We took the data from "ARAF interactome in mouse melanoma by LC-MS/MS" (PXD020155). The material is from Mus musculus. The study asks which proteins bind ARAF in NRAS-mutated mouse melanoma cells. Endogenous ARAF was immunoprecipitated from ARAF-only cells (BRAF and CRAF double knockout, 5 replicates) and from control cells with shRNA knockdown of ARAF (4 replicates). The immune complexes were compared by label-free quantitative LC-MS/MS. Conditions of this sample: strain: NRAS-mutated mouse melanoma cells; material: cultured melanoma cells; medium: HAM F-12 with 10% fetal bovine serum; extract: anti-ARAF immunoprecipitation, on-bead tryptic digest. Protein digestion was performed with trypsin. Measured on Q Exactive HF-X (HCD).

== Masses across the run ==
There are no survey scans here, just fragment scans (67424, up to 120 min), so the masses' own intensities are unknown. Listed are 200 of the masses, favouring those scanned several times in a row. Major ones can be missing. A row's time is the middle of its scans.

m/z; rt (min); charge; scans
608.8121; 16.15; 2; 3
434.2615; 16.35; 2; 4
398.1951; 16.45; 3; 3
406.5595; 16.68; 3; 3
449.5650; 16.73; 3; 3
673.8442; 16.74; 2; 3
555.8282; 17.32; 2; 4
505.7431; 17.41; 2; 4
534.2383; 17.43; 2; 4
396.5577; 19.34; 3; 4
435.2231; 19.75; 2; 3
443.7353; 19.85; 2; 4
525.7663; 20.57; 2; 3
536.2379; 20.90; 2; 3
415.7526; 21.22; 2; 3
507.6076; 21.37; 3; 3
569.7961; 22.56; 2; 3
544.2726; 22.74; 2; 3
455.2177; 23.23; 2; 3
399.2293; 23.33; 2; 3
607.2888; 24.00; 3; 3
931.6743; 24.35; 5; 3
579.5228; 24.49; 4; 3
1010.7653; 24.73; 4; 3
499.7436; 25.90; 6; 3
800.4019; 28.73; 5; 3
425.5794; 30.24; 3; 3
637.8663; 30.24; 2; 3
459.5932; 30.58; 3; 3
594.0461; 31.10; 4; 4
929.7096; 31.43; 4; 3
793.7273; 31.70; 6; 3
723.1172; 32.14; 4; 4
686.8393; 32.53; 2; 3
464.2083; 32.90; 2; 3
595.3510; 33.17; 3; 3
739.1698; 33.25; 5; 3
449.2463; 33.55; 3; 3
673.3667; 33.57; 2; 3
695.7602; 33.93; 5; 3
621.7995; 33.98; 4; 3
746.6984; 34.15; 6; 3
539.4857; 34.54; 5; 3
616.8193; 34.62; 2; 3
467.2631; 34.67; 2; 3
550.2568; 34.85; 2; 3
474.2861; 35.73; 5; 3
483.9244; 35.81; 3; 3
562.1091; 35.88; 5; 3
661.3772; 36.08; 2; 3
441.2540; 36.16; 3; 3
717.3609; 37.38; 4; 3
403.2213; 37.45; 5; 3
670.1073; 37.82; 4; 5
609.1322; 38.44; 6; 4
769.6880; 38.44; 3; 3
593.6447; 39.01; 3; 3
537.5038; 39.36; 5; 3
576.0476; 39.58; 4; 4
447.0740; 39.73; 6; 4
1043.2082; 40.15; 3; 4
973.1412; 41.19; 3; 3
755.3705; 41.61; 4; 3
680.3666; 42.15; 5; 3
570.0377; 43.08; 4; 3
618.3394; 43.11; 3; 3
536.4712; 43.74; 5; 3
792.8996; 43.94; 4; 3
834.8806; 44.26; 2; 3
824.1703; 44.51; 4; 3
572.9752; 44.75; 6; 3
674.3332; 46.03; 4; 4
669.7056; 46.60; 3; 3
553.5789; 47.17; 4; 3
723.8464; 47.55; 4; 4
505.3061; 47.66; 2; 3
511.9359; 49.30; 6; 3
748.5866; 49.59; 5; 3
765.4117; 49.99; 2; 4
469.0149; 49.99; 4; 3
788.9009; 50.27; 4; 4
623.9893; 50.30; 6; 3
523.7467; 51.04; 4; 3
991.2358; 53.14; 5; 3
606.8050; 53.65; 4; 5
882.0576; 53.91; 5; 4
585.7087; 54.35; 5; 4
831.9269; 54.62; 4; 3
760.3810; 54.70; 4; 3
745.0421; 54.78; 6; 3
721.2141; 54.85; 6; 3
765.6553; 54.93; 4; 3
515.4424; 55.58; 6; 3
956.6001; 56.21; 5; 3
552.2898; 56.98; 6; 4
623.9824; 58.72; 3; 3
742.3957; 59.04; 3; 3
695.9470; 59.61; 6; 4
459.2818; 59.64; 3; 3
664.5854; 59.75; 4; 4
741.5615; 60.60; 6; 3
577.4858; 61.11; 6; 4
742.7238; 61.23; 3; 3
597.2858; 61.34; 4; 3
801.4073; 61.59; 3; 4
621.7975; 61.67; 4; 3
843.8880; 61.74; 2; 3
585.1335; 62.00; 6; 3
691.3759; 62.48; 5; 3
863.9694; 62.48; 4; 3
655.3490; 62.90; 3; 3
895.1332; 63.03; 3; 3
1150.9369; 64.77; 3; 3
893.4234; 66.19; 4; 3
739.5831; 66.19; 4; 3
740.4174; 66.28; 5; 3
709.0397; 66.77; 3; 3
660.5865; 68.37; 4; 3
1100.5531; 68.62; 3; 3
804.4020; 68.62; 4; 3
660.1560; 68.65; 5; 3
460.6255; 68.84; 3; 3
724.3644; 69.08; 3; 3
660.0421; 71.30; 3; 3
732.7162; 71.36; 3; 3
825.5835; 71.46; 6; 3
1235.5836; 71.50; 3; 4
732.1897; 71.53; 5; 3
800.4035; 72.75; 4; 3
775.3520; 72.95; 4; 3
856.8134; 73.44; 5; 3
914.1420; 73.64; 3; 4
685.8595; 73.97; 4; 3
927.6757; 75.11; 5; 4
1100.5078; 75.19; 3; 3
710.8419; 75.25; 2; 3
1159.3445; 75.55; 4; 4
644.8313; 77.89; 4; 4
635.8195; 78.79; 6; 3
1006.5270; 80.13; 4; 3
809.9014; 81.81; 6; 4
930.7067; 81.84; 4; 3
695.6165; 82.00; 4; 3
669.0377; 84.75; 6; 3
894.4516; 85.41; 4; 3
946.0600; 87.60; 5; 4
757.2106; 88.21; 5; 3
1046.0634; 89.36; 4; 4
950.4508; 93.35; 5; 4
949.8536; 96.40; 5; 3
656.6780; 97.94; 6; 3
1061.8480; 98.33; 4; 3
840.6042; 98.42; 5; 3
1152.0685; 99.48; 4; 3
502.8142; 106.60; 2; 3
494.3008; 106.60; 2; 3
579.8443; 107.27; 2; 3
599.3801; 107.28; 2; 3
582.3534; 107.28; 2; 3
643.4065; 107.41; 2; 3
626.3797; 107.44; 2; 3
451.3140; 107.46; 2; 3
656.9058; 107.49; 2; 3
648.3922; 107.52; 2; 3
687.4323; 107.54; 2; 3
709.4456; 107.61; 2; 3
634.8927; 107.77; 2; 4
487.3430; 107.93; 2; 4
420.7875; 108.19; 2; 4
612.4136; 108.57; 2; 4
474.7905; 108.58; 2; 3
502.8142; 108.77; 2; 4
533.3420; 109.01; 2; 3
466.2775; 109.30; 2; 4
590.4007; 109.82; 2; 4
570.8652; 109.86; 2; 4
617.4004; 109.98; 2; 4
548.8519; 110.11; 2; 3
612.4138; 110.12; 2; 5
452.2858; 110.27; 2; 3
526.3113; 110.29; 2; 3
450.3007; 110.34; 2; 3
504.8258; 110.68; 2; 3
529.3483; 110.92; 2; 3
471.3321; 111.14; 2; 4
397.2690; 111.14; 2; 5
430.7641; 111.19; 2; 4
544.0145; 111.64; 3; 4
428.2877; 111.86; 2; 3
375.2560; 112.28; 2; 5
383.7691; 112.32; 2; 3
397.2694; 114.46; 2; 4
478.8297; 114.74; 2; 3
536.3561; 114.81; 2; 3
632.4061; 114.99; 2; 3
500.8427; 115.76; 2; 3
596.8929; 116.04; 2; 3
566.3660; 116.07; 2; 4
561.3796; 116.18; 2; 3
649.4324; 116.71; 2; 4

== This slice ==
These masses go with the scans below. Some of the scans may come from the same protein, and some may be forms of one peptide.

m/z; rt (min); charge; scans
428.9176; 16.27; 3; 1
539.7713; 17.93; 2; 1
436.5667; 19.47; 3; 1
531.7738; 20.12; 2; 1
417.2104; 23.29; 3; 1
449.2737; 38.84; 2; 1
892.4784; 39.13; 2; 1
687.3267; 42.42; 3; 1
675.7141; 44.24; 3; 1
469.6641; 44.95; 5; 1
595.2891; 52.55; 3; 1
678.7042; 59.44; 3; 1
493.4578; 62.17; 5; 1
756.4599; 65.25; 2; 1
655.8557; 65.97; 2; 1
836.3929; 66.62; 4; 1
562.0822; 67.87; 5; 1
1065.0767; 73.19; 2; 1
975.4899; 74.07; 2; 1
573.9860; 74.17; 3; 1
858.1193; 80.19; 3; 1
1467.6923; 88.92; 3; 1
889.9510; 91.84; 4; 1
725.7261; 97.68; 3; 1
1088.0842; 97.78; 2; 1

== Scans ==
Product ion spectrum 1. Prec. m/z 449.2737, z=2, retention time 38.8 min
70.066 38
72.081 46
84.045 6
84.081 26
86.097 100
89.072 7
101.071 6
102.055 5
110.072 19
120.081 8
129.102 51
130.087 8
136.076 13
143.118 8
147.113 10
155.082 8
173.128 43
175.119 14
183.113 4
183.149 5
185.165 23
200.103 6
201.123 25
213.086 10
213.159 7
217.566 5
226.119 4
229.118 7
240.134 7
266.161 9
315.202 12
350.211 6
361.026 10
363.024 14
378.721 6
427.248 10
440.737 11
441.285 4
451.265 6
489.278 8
Match: VLELQPAK (40%)
Protein: Pumilio homolog 3 (Pum3, Q8BKS9), if the peptide is right
Annotated peaks:
y1: 147.113
y3: 315.202
b2: 213.159
y1-18: 129.102
y1-17: 130.087
y2-17: 201.123
a2: 185.165
int(QP): 226.119
immonium P: 70.066
immonium V: 72.081
immonium E-18: 84.045
immonium K-17: 84.081
immonium L/I: 86.097
immonium Q: 101.071
immonium E: 102.055

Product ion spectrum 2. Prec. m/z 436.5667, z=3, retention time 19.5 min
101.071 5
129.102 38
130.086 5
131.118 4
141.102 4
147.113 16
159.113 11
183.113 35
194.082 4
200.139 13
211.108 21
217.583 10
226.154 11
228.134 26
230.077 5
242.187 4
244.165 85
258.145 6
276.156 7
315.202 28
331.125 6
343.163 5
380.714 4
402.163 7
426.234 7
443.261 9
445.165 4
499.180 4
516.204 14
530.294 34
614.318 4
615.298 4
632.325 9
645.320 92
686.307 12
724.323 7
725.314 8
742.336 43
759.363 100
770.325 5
Match: no confident match
Several fragments fit a peptide of similar m/z: LNDSQAPK, 2+, precursor 436.73. Ions: y1 147.113, b2 228.134, y2 244.165, y3 315.202, b3 343.163, y4 443.261, y5 530.294, y6 645.320, y7 759.363

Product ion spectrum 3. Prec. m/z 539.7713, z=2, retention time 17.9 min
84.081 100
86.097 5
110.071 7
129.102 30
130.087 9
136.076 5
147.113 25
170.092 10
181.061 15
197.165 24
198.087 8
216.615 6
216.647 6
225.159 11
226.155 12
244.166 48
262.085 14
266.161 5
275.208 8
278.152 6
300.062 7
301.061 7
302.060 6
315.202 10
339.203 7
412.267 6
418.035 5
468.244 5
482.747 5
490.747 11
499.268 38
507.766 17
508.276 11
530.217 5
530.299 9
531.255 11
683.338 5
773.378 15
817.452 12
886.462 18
Match: NM[Oxidation]YELHKK (99%)
Protein: Eukaryotic translation initiation factor 3 subunit F (Eif3f, Q9DCH4)
Annotated peaks:
y1: 147.113
y2: 275.208
y3: 412.267
y6: 817.452
y7(2+): 482.747
b2: 262.085
y1-18: 129.102
y1-17: 130.087
b2-64: 198.087
precursor-17(2+): 531.255
immonium K-17: 84.081
immonium L/I: 86.097
immonium H: 110.071
immonium Y: 136.076

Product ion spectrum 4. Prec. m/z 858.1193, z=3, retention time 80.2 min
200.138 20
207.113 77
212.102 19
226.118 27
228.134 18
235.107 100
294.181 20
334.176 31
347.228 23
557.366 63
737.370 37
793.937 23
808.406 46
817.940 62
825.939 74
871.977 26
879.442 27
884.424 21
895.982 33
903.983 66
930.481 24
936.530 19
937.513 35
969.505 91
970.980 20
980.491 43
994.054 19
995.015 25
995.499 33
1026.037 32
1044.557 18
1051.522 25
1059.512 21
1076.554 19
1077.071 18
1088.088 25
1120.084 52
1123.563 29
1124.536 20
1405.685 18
Match: AYVSTLMGVPGRTM[Oxidation]GVMFTPLTVK (40%) / AYVSTLM[Oxidation]GVPGRTMGVMFTPLTVK (35%) / AYVSTLMGVPGRTMGVM[Oxidation]FTPLTVK (10%)
Protein: Eukaryotic translation initiation factor 3 subunit F (Eif3f, Q9DCH4)
Annotated peaks (first sequence):
y3: 347.228
y5: 557.366
y8: 936.530
y15(2+): 825.939
y17(2+): 903.983
y18(2+): 969.505
y19(2+): 1026.037
y21(2+): 1120.084
b2: 235.107
b3: 334.176
b11: 1076.554
b17(2+): 884.424
y15-64(2+): 793.937
y21-64(2+): 1088.088
a2: 207.113

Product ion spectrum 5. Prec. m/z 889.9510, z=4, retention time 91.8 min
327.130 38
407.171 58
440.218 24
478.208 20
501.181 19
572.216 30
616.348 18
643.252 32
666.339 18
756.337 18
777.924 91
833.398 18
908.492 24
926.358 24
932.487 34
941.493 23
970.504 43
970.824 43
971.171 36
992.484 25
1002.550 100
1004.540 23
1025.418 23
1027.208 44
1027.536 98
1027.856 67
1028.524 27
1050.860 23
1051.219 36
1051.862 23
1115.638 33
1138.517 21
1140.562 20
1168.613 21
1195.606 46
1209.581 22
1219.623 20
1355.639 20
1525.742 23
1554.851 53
Match: GYWAGLDASAQTTSHELTIPNDLIGCIIGRQGAK (90%)
Protein: Poly(rC)-binding protein 2 (Pcbp2, Q61990)
Annotated peaks:
y6: 616.348
y10: 1002.550
y11: 1115.638
y15: 1554.851
y15(2+): 777.924
y22(2+): 1168.613
y26(3+): 908.492
y28(3+): 970.504
y30(3+): 1027.208
y31(3+): 1050.860
b3: 407.171
b4: 478.208
int(PND): 327.130
y30(3+) iso1: 1027.536

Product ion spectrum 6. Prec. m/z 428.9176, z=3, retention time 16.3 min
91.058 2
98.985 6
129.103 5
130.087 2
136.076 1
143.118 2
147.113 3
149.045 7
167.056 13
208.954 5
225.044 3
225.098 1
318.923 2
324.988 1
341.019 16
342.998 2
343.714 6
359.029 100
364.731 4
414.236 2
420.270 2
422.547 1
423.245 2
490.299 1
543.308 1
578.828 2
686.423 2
Match: KAETIGEKRPR (60%) / KSQHKYVIGPK (10%)
Protein: High mobility group protein HMGI-C (Hmga2, P52927), if the peptide is right
Annotated peaks (first sequence):
y10(2+): 578.828
b5: 543.308
precursor-17(3+): 423.245

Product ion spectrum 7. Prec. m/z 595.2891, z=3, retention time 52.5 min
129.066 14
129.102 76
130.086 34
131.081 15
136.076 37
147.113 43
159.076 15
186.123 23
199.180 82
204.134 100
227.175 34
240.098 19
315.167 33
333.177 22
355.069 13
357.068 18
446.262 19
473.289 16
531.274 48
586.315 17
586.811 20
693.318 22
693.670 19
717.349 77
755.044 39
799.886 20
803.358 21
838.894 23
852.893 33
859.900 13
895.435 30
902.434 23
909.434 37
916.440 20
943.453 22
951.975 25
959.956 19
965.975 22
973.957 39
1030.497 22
Match: EQLDNQLDAYMSKTK (60%)
Protein: Chromatin target of PRMT1 protein (Chtop, Q9CY57), if the peptide is right
Annotated peaks:
y1: 147.113
y8: 943.453
y1-18: 129.102
y1-17: 130.086
y4-17: 446.262
b2-18: 240.098
immonium Y: 136.076

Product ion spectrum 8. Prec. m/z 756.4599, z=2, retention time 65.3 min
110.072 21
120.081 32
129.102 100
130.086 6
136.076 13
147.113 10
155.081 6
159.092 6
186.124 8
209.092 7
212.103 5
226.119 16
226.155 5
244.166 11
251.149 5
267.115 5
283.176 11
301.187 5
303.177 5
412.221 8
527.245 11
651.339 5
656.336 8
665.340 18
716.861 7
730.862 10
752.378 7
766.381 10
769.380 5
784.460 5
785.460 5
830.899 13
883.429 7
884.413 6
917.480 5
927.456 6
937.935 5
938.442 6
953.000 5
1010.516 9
Match: unidentified

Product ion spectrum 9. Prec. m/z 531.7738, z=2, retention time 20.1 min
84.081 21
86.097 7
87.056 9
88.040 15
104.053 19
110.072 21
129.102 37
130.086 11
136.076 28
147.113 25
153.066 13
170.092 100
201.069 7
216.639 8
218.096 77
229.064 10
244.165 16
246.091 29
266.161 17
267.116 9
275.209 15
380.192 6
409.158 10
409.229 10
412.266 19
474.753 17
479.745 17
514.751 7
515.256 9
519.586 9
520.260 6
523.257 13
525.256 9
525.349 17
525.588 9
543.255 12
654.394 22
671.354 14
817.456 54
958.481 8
Against scan 3, this peptide measures about 15.99 Da lighter. The peaks in common include that scan's y1, y2, y3 and y6. Moved by the same mass, divided by the ion's charge: scan 3's b2 to 246.091, y7(2+) to 474.753.
Match: NMYELHKK (99%)
Protein: Eukaryotic translation initiation factor 3 subunit F (Eif3f, Q9DCH4)
Annotated peaks:
y1: 147.113
y2: 275.209
y3: 412.266
y4: 525.349
y5: 654.394
y6: 817.456
y6(2+): 409.229
y7(2+): 474.753
b2: 246.091
b3: 409.158
y1-18: 129.102
y1-17: 130.086
b2-17: 229.064
a1: 87.056
a2: 218.096
precursor-17(2+): 523.257
int(HK): 266.161
int(ELH): 380.192
int(YELH): 543.255
immonium K-17: 84.081
immonium L/I: 86.097
immonium M: 104.053
immonium H: 110.072
immonium Y: 136.076

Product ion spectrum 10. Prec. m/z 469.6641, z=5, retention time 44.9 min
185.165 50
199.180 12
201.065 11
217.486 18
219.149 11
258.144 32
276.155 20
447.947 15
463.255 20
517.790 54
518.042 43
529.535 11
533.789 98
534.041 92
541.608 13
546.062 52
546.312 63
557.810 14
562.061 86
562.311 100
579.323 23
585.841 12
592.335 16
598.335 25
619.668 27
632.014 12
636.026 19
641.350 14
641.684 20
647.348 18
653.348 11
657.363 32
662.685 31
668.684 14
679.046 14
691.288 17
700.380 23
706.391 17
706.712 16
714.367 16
Match: unknown

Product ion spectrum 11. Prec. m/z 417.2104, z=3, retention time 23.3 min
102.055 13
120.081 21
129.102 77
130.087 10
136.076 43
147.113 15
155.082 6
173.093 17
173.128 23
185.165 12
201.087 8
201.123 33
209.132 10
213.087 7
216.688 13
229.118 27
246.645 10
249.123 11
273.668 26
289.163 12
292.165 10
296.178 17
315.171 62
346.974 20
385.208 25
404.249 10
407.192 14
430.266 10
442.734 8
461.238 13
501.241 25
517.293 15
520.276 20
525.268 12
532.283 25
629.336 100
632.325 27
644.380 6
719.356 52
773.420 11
Match: AEFEEQNVRK (90%)
Protein: CGG triplet repeat-binding protein 1 (Cggbp1, Q8BHG9)
Annotated peaks:
y1: 147.113
y5: 644.380
y6: 773.420
y8(2+): 525.268
b2: 201.087
y1-18: 129.102
y1-17: 130.087
y7-18(2+): 442.734
a2: 173.093
immonium E: 102.055
immonium F: 120.081

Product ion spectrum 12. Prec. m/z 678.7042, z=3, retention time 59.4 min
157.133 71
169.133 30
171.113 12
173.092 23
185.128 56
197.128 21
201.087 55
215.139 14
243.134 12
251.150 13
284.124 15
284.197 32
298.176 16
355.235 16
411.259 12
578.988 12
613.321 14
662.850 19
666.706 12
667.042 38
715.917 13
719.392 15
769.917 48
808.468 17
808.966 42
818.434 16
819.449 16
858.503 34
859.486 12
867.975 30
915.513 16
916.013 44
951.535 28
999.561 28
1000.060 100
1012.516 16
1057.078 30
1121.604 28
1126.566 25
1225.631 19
Match: AEVPVTIVVNGHSEGSALVR (99%)
Protein: E3 ubiquitin-protein ligase ZNF598 (Znf598, Q80YR4)
Annotated peaks:
y8: 818.434
y10: 1012.516
y11: 1126.566
y12: 1225.631
y12(2+): 613.321
y13(2+): 662.850
y14(2+): 719.392
y15(2+): 769.917
y16(2+): 819.449
y17(2+): 867.975
y17(3+): 578.988
b2: 201.087
a2: 173.092
int(ALV): 284.197
int(PVT): 298.176
int(PVTI): 411.259

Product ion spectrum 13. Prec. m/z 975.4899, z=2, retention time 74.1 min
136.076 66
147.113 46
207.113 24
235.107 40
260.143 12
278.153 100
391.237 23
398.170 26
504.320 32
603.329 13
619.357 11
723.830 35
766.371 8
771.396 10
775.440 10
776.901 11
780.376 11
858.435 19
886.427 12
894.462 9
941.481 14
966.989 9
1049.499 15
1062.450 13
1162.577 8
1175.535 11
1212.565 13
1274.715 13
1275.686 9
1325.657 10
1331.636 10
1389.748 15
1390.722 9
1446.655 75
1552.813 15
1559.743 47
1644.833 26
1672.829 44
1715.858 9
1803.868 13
Match: YAYYDTERIGVDLIMK (99%)
Protein: Eukaryotic translation initiation factor 3 subunit F (Eif3f, Q9DCH4)
Annotated peaks:
y1: 147.113
y2: 278.153
y3: 391.237
y4: 504.320
y5: 619.357
y7: 775.440
y11: 1274.715
y12: 1389.748
y13: 1552.813
y13(2+): 776.901
y14: 1715.858
y14(2+): 858.435
b2: 235.107
b3: 398.170
b8: 1062.450
b9: 1175.535
b11: 1331.636
b12: 1446.655
b12(2+): 723.830
b13: 1559.743
b13(2+): 780.376
b14: 1672.829
b15: 1803.868
y2-18: 260.143
a2: 207.113
a14: 1644.833
precursor-17(2+): 966.989
immonium Y: 136.076

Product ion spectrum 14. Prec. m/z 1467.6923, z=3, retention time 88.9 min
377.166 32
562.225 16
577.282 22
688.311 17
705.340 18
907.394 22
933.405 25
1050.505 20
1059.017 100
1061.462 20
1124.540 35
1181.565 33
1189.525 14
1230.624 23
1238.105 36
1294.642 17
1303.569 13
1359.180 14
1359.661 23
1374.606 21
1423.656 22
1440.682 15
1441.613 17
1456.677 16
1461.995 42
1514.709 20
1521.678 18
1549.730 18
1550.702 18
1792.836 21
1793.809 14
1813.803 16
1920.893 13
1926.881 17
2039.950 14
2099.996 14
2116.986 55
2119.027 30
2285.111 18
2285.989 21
Match: no reliable match

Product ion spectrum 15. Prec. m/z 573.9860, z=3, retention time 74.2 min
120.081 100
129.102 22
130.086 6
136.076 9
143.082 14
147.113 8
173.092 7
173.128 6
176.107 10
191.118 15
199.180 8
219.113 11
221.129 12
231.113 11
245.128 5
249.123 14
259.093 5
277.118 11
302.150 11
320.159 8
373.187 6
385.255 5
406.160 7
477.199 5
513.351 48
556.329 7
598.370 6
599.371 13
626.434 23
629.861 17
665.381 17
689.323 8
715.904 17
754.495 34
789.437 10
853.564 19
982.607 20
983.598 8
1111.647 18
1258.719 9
Match: AAFTAFEEVQLPRLK (99%)
Protein: Coiled-coil domain-containing protein 124 (Ccdc124, Q9D8X2)
Annotated peaks:
y1: 147.113
y4: 513.351
y5: 626.434
y6: 754.495
y7: 853.564
y8: 982.607
y9: 1111.647
y9(2+): 556.329
y10: 1258.719
y10(2+): 629.861
y11(2+): 665.381
y12(2+): 715.904
y13(2+): 789.437
b2: 143.082
y1-18: 129.102
y1-17: 130.086
b4-18: 373.187
int(TA): 173.092
int(AF-28): 191.118
int(AF): 219.113
int(FT-28): 221.129
int(FT-18): 231.113
int(FT): 249.123
int(EE): 259.093
int(FE): 277.118
int(AFT-18): 302.150
int(AFT): 320.159
int(FEE): 406.160
int(AFEE): 477.199
immonium F: 120.081

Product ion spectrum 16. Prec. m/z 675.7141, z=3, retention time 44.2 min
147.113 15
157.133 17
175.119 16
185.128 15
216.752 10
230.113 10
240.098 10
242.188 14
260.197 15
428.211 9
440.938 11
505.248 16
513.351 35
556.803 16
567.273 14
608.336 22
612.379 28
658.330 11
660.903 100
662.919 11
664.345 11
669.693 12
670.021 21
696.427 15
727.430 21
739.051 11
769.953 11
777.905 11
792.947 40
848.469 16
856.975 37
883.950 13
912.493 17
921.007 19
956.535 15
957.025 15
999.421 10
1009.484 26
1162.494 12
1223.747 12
Match: LAQQMENRPSVQAALKLK (90%)
Protein: Chromatin target of PRMT1 protein (Chtop, Q9CY57)
Annotated peaks:
y1: 147.113
y2: 260.197
y13(2+): 727.430
y14(2+): 792.947
y15(2+): 856.975
y16(2+): 921.007
y17(2+): 956.535
b2: 185.128
y2-18: 242.188
y15-17(2+): 848.469
y16-17(2+): 912.493
a2: 157.133

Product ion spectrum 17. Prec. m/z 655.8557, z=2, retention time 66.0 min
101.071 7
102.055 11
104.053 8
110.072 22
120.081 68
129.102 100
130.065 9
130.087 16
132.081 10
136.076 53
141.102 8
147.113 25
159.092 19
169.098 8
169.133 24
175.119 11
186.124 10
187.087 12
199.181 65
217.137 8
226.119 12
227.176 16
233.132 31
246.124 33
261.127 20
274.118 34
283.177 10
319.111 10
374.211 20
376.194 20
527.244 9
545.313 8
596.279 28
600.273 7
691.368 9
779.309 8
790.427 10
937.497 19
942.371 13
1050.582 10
Match: M[Oxidation]LLFVEQVTSK (99%)
Protein: La ribonucleoprotein 4 (Larp4, A0A2R8W6Y5)
Annotated peaks:
y1: 147.113
y6: 691.368
y7: 790.427
y8: 937.497
y9: 1050.582
b2: 261.127
b3: 374.211
y1-18: 129.102
y1-17: 130.087
a2: 233.132
immonium Q: 101.071
immonium E: 102.055
immonium M: 104.053
immonium F: 120.081

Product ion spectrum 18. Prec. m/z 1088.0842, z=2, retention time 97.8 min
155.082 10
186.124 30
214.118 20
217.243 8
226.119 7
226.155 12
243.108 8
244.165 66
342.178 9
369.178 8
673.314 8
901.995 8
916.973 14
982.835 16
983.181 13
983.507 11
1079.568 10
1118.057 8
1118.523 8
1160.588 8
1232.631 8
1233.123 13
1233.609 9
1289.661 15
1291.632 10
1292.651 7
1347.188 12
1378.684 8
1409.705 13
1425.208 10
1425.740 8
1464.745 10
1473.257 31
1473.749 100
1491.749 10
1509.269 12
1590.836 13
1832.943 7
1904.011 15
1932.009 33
Match: VSADNTVGRFLMSLVNQVPK (90%)
Protein: Eukaryotic translation initiation factor 3 subunit F (Eif3f, Q9DCH4)
Annotated peaks:
y2: 244.165
y16(2+): 901.995
b11: 1160.588
b12: 1291.632
b13: 1378.684
b14: 1491.749
b15: 1590.836
b17: 1832.943
b17(2+): 916.973
b18: 1932.009
y2-18: 226.155
b14-18: 1473.749
a18: 1904.011
precursor-17(2+): 1079.568
int(VN-28): 186.124
int(VN): 214.118
int(NQ): 243.108
int(VNQ): 342.178

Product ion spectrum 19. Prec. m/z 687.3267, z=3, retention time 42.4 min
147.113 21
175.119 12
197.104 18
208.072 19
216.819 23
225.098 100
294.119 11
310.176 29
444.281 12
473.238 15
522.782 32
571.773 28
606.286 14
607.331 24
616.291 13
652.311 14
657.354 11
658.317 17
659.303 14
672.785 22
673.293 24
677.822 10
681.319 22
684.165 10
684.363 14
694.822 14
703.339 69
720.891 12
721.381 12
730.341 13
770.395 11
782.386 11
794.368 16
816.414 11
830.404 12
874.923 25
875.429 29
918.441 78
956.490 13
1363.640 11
Match: SHSGEFRQGMISAAQYYK (99%)
Protein: E3 ubiquitin-protein ligase ZNF598 (Znf598, Q80YR4)
Annotated peaks:
y1: 147.113
y2: 310.176
y3: 473.238
y7: 830.404
y15(2+): 874.923
y16(2+): 918.441
y17(3+): 658.317
b2: 225.098
b12(2+): 659.303
b13(2+): 694.822
b14(2+): 730.341
b15(2+): 794.368
b3-18: 294.119
a2: 197.104
precursor-18(3+): 681.319
y15(2+) iso1: 875.429

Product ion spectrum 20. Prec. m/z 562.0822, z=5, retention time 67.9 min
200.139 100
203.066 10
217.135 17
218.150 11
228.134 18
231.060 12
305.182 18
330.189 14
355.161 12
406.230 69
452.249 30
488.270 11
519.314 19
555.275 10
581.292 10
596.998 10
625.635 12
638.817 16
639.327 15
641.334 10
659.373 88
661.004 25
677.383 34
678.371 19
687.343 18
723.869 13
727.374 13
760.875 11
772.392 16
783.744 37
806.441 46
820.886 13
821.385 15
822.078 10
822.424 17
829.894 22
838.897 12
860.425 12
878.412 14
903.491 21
Match: unassigned

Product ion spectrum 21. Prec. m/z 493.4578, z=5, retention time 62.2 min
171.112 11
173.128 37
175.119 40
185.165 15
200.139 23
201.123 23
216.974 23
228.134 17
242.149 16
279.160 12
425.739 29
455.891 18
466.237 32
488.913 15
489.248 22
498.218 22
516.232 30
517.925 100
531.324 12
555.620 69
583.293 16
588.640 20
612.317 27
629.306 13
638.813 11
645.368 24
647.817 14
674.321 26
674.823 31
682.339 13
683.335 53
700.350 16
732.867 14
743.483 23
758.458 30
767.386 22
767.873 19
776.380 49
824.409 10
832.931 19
Match: TVEDAIAVLSVAEEADRHPERR (99%)
Protein: Coiled-coil domain-containing protein 124 (Ccdc124, Q9D8X2)
Annotated peaks:
y1: 175.119
y4(2+): 279.160
y6(2+): 425.739
y9(2+): 583.293
y10(2+): 647.817
y11(2+): 683.335
y11(3+): 455.891
y12(2+): 732.867
y12(3+): 488.913
y13(2+): 776.380
y13(3+): 517.925
y14(2+): 832.931
y14(3+): 555.620
y15(3+): 588.640
y16(3+): 612.317
b2: 201.123
b5: 516.232
b6: 629.306
b7: 700.350
y10-18(2+): 638.813
y11-18(2+): 674.321
y11-17(2+): 674.823
y13-18(2+): 767.386
y13-17(2+): 767.873
y14-17(2+): 824.409
b5-18: 498.218
b7-18: 682.339
a2: 173.128
int(AV): 171.112
y12(3+) iso1: 489.248

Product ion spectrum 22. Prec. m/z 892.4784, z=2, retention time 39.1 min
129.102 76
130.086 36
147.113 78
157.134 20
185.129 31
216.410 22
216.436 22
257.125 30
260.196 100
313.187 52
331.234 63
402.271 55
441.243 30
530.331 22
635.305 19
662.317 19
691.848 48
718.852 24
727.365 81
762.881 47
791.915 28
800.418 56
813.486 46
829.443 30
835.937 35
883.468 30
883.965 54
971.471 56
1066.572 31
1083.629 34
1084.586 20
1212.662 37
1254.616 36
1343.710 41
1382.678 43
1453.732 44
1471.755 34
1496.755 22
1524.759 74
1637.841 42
Compared with scan 16, this peptide measures about 241.18 Da lighter. Recurring here: that scan's b2, y1 and y2. Shifted by that mass, divided by the ion's charge: scan 16's y16(2+) to 800.418 (y14(2+) here), y17(2+) to 835.937 (y15(2+) here).
Match: LAQQMENRPSVQAALK (99%)
Protein: Chromatin target of PRMT1 protein (Chtop, Q9CY57)
Annotated peaks:
y1: 147.113
y2: 260.196
y3: 331.234
y4: 402.271
y5: 530.331
y8: 813.486
y10: 1083.629
y11: 1212.662
y12: 1343.710
y13: 1471.755
y14(2+): 800.418
y15(2+): 835.937
b2: 185.129
b3: 313.187
b4: 441.243
b8: 971.471
b11: 1254.616
b12: 1382.678
b12(2+): 691.848
b13: 1453.732
b13(2+): 727.365
b14: 1524.759
b14(2+): 762.881
b15: 1637.841
y1-18: 129.102
y1-17: 130.086
b13-17(2+): 718.852
a2: 157.134
a14: 1496.755
precursor-18(2+): 883.468
precursor-17(2+): 883.965
int(QQ): 257.125

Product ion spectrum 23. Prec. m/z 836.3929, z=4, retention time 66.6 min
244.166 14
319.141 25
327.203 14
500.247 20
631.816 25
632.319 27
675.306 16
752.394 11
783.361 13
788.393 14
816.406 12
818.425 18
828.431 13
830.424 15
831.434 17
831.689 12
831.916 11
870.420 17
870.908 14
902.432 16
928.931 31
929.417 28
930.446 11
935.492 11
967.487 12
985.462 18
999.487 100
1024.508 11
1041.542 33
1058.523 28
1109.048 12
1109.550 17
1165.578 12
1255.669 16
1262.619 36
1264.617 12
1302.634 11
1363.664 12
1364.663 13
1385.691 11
Match: ADNNFNKEQQNAFYEILNMRNLNEEQR (40%)
Annotated peaks:
y5: 675.306
y6: 788.393
y7: 902.432
y8: 1058.523

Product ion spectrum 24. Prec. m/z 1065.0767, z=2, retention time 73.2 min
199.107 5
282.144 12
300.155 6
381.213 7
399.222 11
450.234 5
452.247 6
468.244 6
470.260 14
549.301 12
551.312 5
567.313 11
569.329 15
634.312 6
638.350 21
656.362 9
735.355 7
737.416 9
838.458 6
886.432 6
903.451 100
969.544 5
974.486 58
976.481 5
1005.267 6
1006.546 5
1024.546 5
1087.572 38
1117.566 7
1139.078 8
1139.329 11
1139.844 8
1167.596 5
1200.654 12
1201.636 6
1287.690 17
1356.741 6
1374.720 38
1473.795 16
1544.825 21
Match: SVPTTVAVSSLLAPATNQSSAK (90%)
Protein: E3 ubiquitin-protein ligase ZNF598 (Znf598, Q80YR4)
Annotated peaks:
y6: 634.312
y7: 735.355
y9: 903.451
y10: 974.486
y11: 1087.572
y12: 1200.654
y13: 1287.690
y14: 1374.720
y15: 1473.795
y16: 1544.825
b7: 656.362
y9-17: 886.432
b5-18: 468.244
b6-18: 567.313
b7-18: 638.350
b8-18: 737.416
int(PT): 199.107
int(PTT-18): 282.144
int(PTT): 300.155
int(VPTT): 399.222
int(PTTVA): 470.260
int(PTTVAV): 569.329

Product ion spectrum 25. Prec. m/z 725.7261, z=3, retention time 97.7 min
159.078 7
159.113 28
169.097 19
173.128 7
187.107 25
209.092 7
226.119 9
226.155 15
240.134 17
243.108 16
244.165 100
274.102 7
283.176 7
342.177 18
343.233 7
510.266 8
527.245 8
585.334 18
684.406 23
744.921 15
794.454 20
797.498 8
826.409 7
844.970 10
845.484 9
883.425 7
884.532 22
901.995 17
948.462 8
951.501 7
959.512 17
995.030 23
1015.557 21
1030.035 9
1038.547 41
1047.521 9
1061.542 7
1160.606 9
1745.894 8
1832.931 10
Same neutral mass as scan 18, at another charge and at about the same time. The peaks in common include that scan's b11, b17, y2 and y16(2+).
Match: VSADNTVGRFLMSLVNQVPK (99%)
Protein: Eukaryotic translation initiation factor 3 subunit F (Eif3f, Q9DCH4)
Annotated peaks:
y2: 244.165
y3: 343.233
y5: 585.334
y6: 684.406
y9: 1015.557
y13(2+): 744.921
y14(2+): 794.454
y15(2+): 844.970
y16(2+): 901.995
y17(2+): 959.512
y18(2+): 995.030
y19(2+): 1038.547
b2: 187.107
b10: 1047.521
b11: 1160.606
b17: 1832.931
y2-18: 226.155
y19-17(2+): 1030.035
b2-18: 169.097
b3-18: 240.134
b9-17: 883.425
a2: 159.113
int(SA): 159.078
int(NQ): 243.108
int(SAD): 274.102
int(VNQ): 342.177

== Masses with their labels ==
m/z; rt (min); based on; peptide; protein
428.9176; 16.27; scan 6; KAETIGEKRPR (uncertain); Hmga2, if the peptide is right
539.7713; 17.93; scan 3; NM[Oxidation]YELHKK; Eif3f
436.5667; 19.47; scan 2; unknown; -
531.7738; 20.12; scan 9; NMYELHKK; Eif3f
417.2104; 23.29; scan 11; AEFEEQNVRK; Cggbp1
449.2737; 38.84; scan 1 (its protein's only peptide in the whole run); VLELQPAK (only a guess); Pum3, if the peptide is right (rests on one peptide)
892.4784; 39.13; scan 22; LAQQMENRPSVQAALK; Chtop
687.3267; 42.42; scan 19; SHSGEFRQGMISAAQYYK; Znf598
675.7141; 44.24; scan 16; LAQQMENRPSVQAALKLK; Chtop
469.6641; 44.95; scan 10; unknown; -
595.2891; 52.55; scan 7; EQLDNQLDAYMSKTK (uncertain); Chtop, if the peptide is right
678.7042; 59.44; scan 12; AEVPVTIVVNGHSEGSALVR; Znf598
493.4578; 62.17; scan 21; TVEDAIAVLSVAEEADRHPERR; Ccdc124
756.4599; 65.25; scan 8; unknown; -
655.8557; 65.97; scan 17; M[Oxidation]LLFVEQVTSK; Larp4
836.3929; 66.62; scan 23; ADNNFNKEQQNAFYEILNMRNLNEEQR (only a guess); -
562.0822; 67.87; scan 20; unknown; -
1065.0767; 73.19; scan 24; SVPTTVAVSSLLAPATNQSSAK; Znf598
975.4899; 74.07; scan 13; YAYYDTERIGVDLIMK; Eif3f
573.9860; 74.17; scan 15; AAFTAFEEVQLPRLK; Ccdc124
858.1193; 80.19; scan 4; AYVSTLMGVPGRTM[Oxidation]GVMFTPLTVK (site uncertain); Eif3f
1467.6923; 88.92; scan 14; unknown; -
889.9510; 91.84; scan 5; GYWAGLDASAQTTSHELTIPNDLIGCIIGRQGAK; Pcbp2
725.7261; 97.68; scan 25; VSADNTVGRFLMSLVNQVPK; Eif3f
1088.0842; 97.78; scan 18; VSADNTVGRFLMSLVNQVPK; Eif3f

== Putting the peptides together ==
- Scans 3, 4, 9, 13, 18 and 25: 4 peptides of Eukaryotic translation initiation factor 3 subunit F (Eif3f, Q9DCH4). These scans cover residues 159-166, 219-258 and 302-321 of its 361 residues.
- Scans 12, 19 and 24: 3 peptides of E3 ubiquitin-protein ligase ZNF598 (Znf598, Q80YR4). These scans cover residues 560-581, 623-642 and 784-801 of its 908 residues.
- Scans 15 and 21: 2 peptides of Coiled-coil domain-containing protein 124 (Ccdc124, Q9D8X2). These scans cover residues 141-162 and 165-179 of its 217 residues.
- Scans 16 and 22: 2 peptides of Chromatin target of PRMT1 protein (Chtop, Q9CY57). These scans cover residues 55-72 of its 249 residues. Scan 7 may belong here too.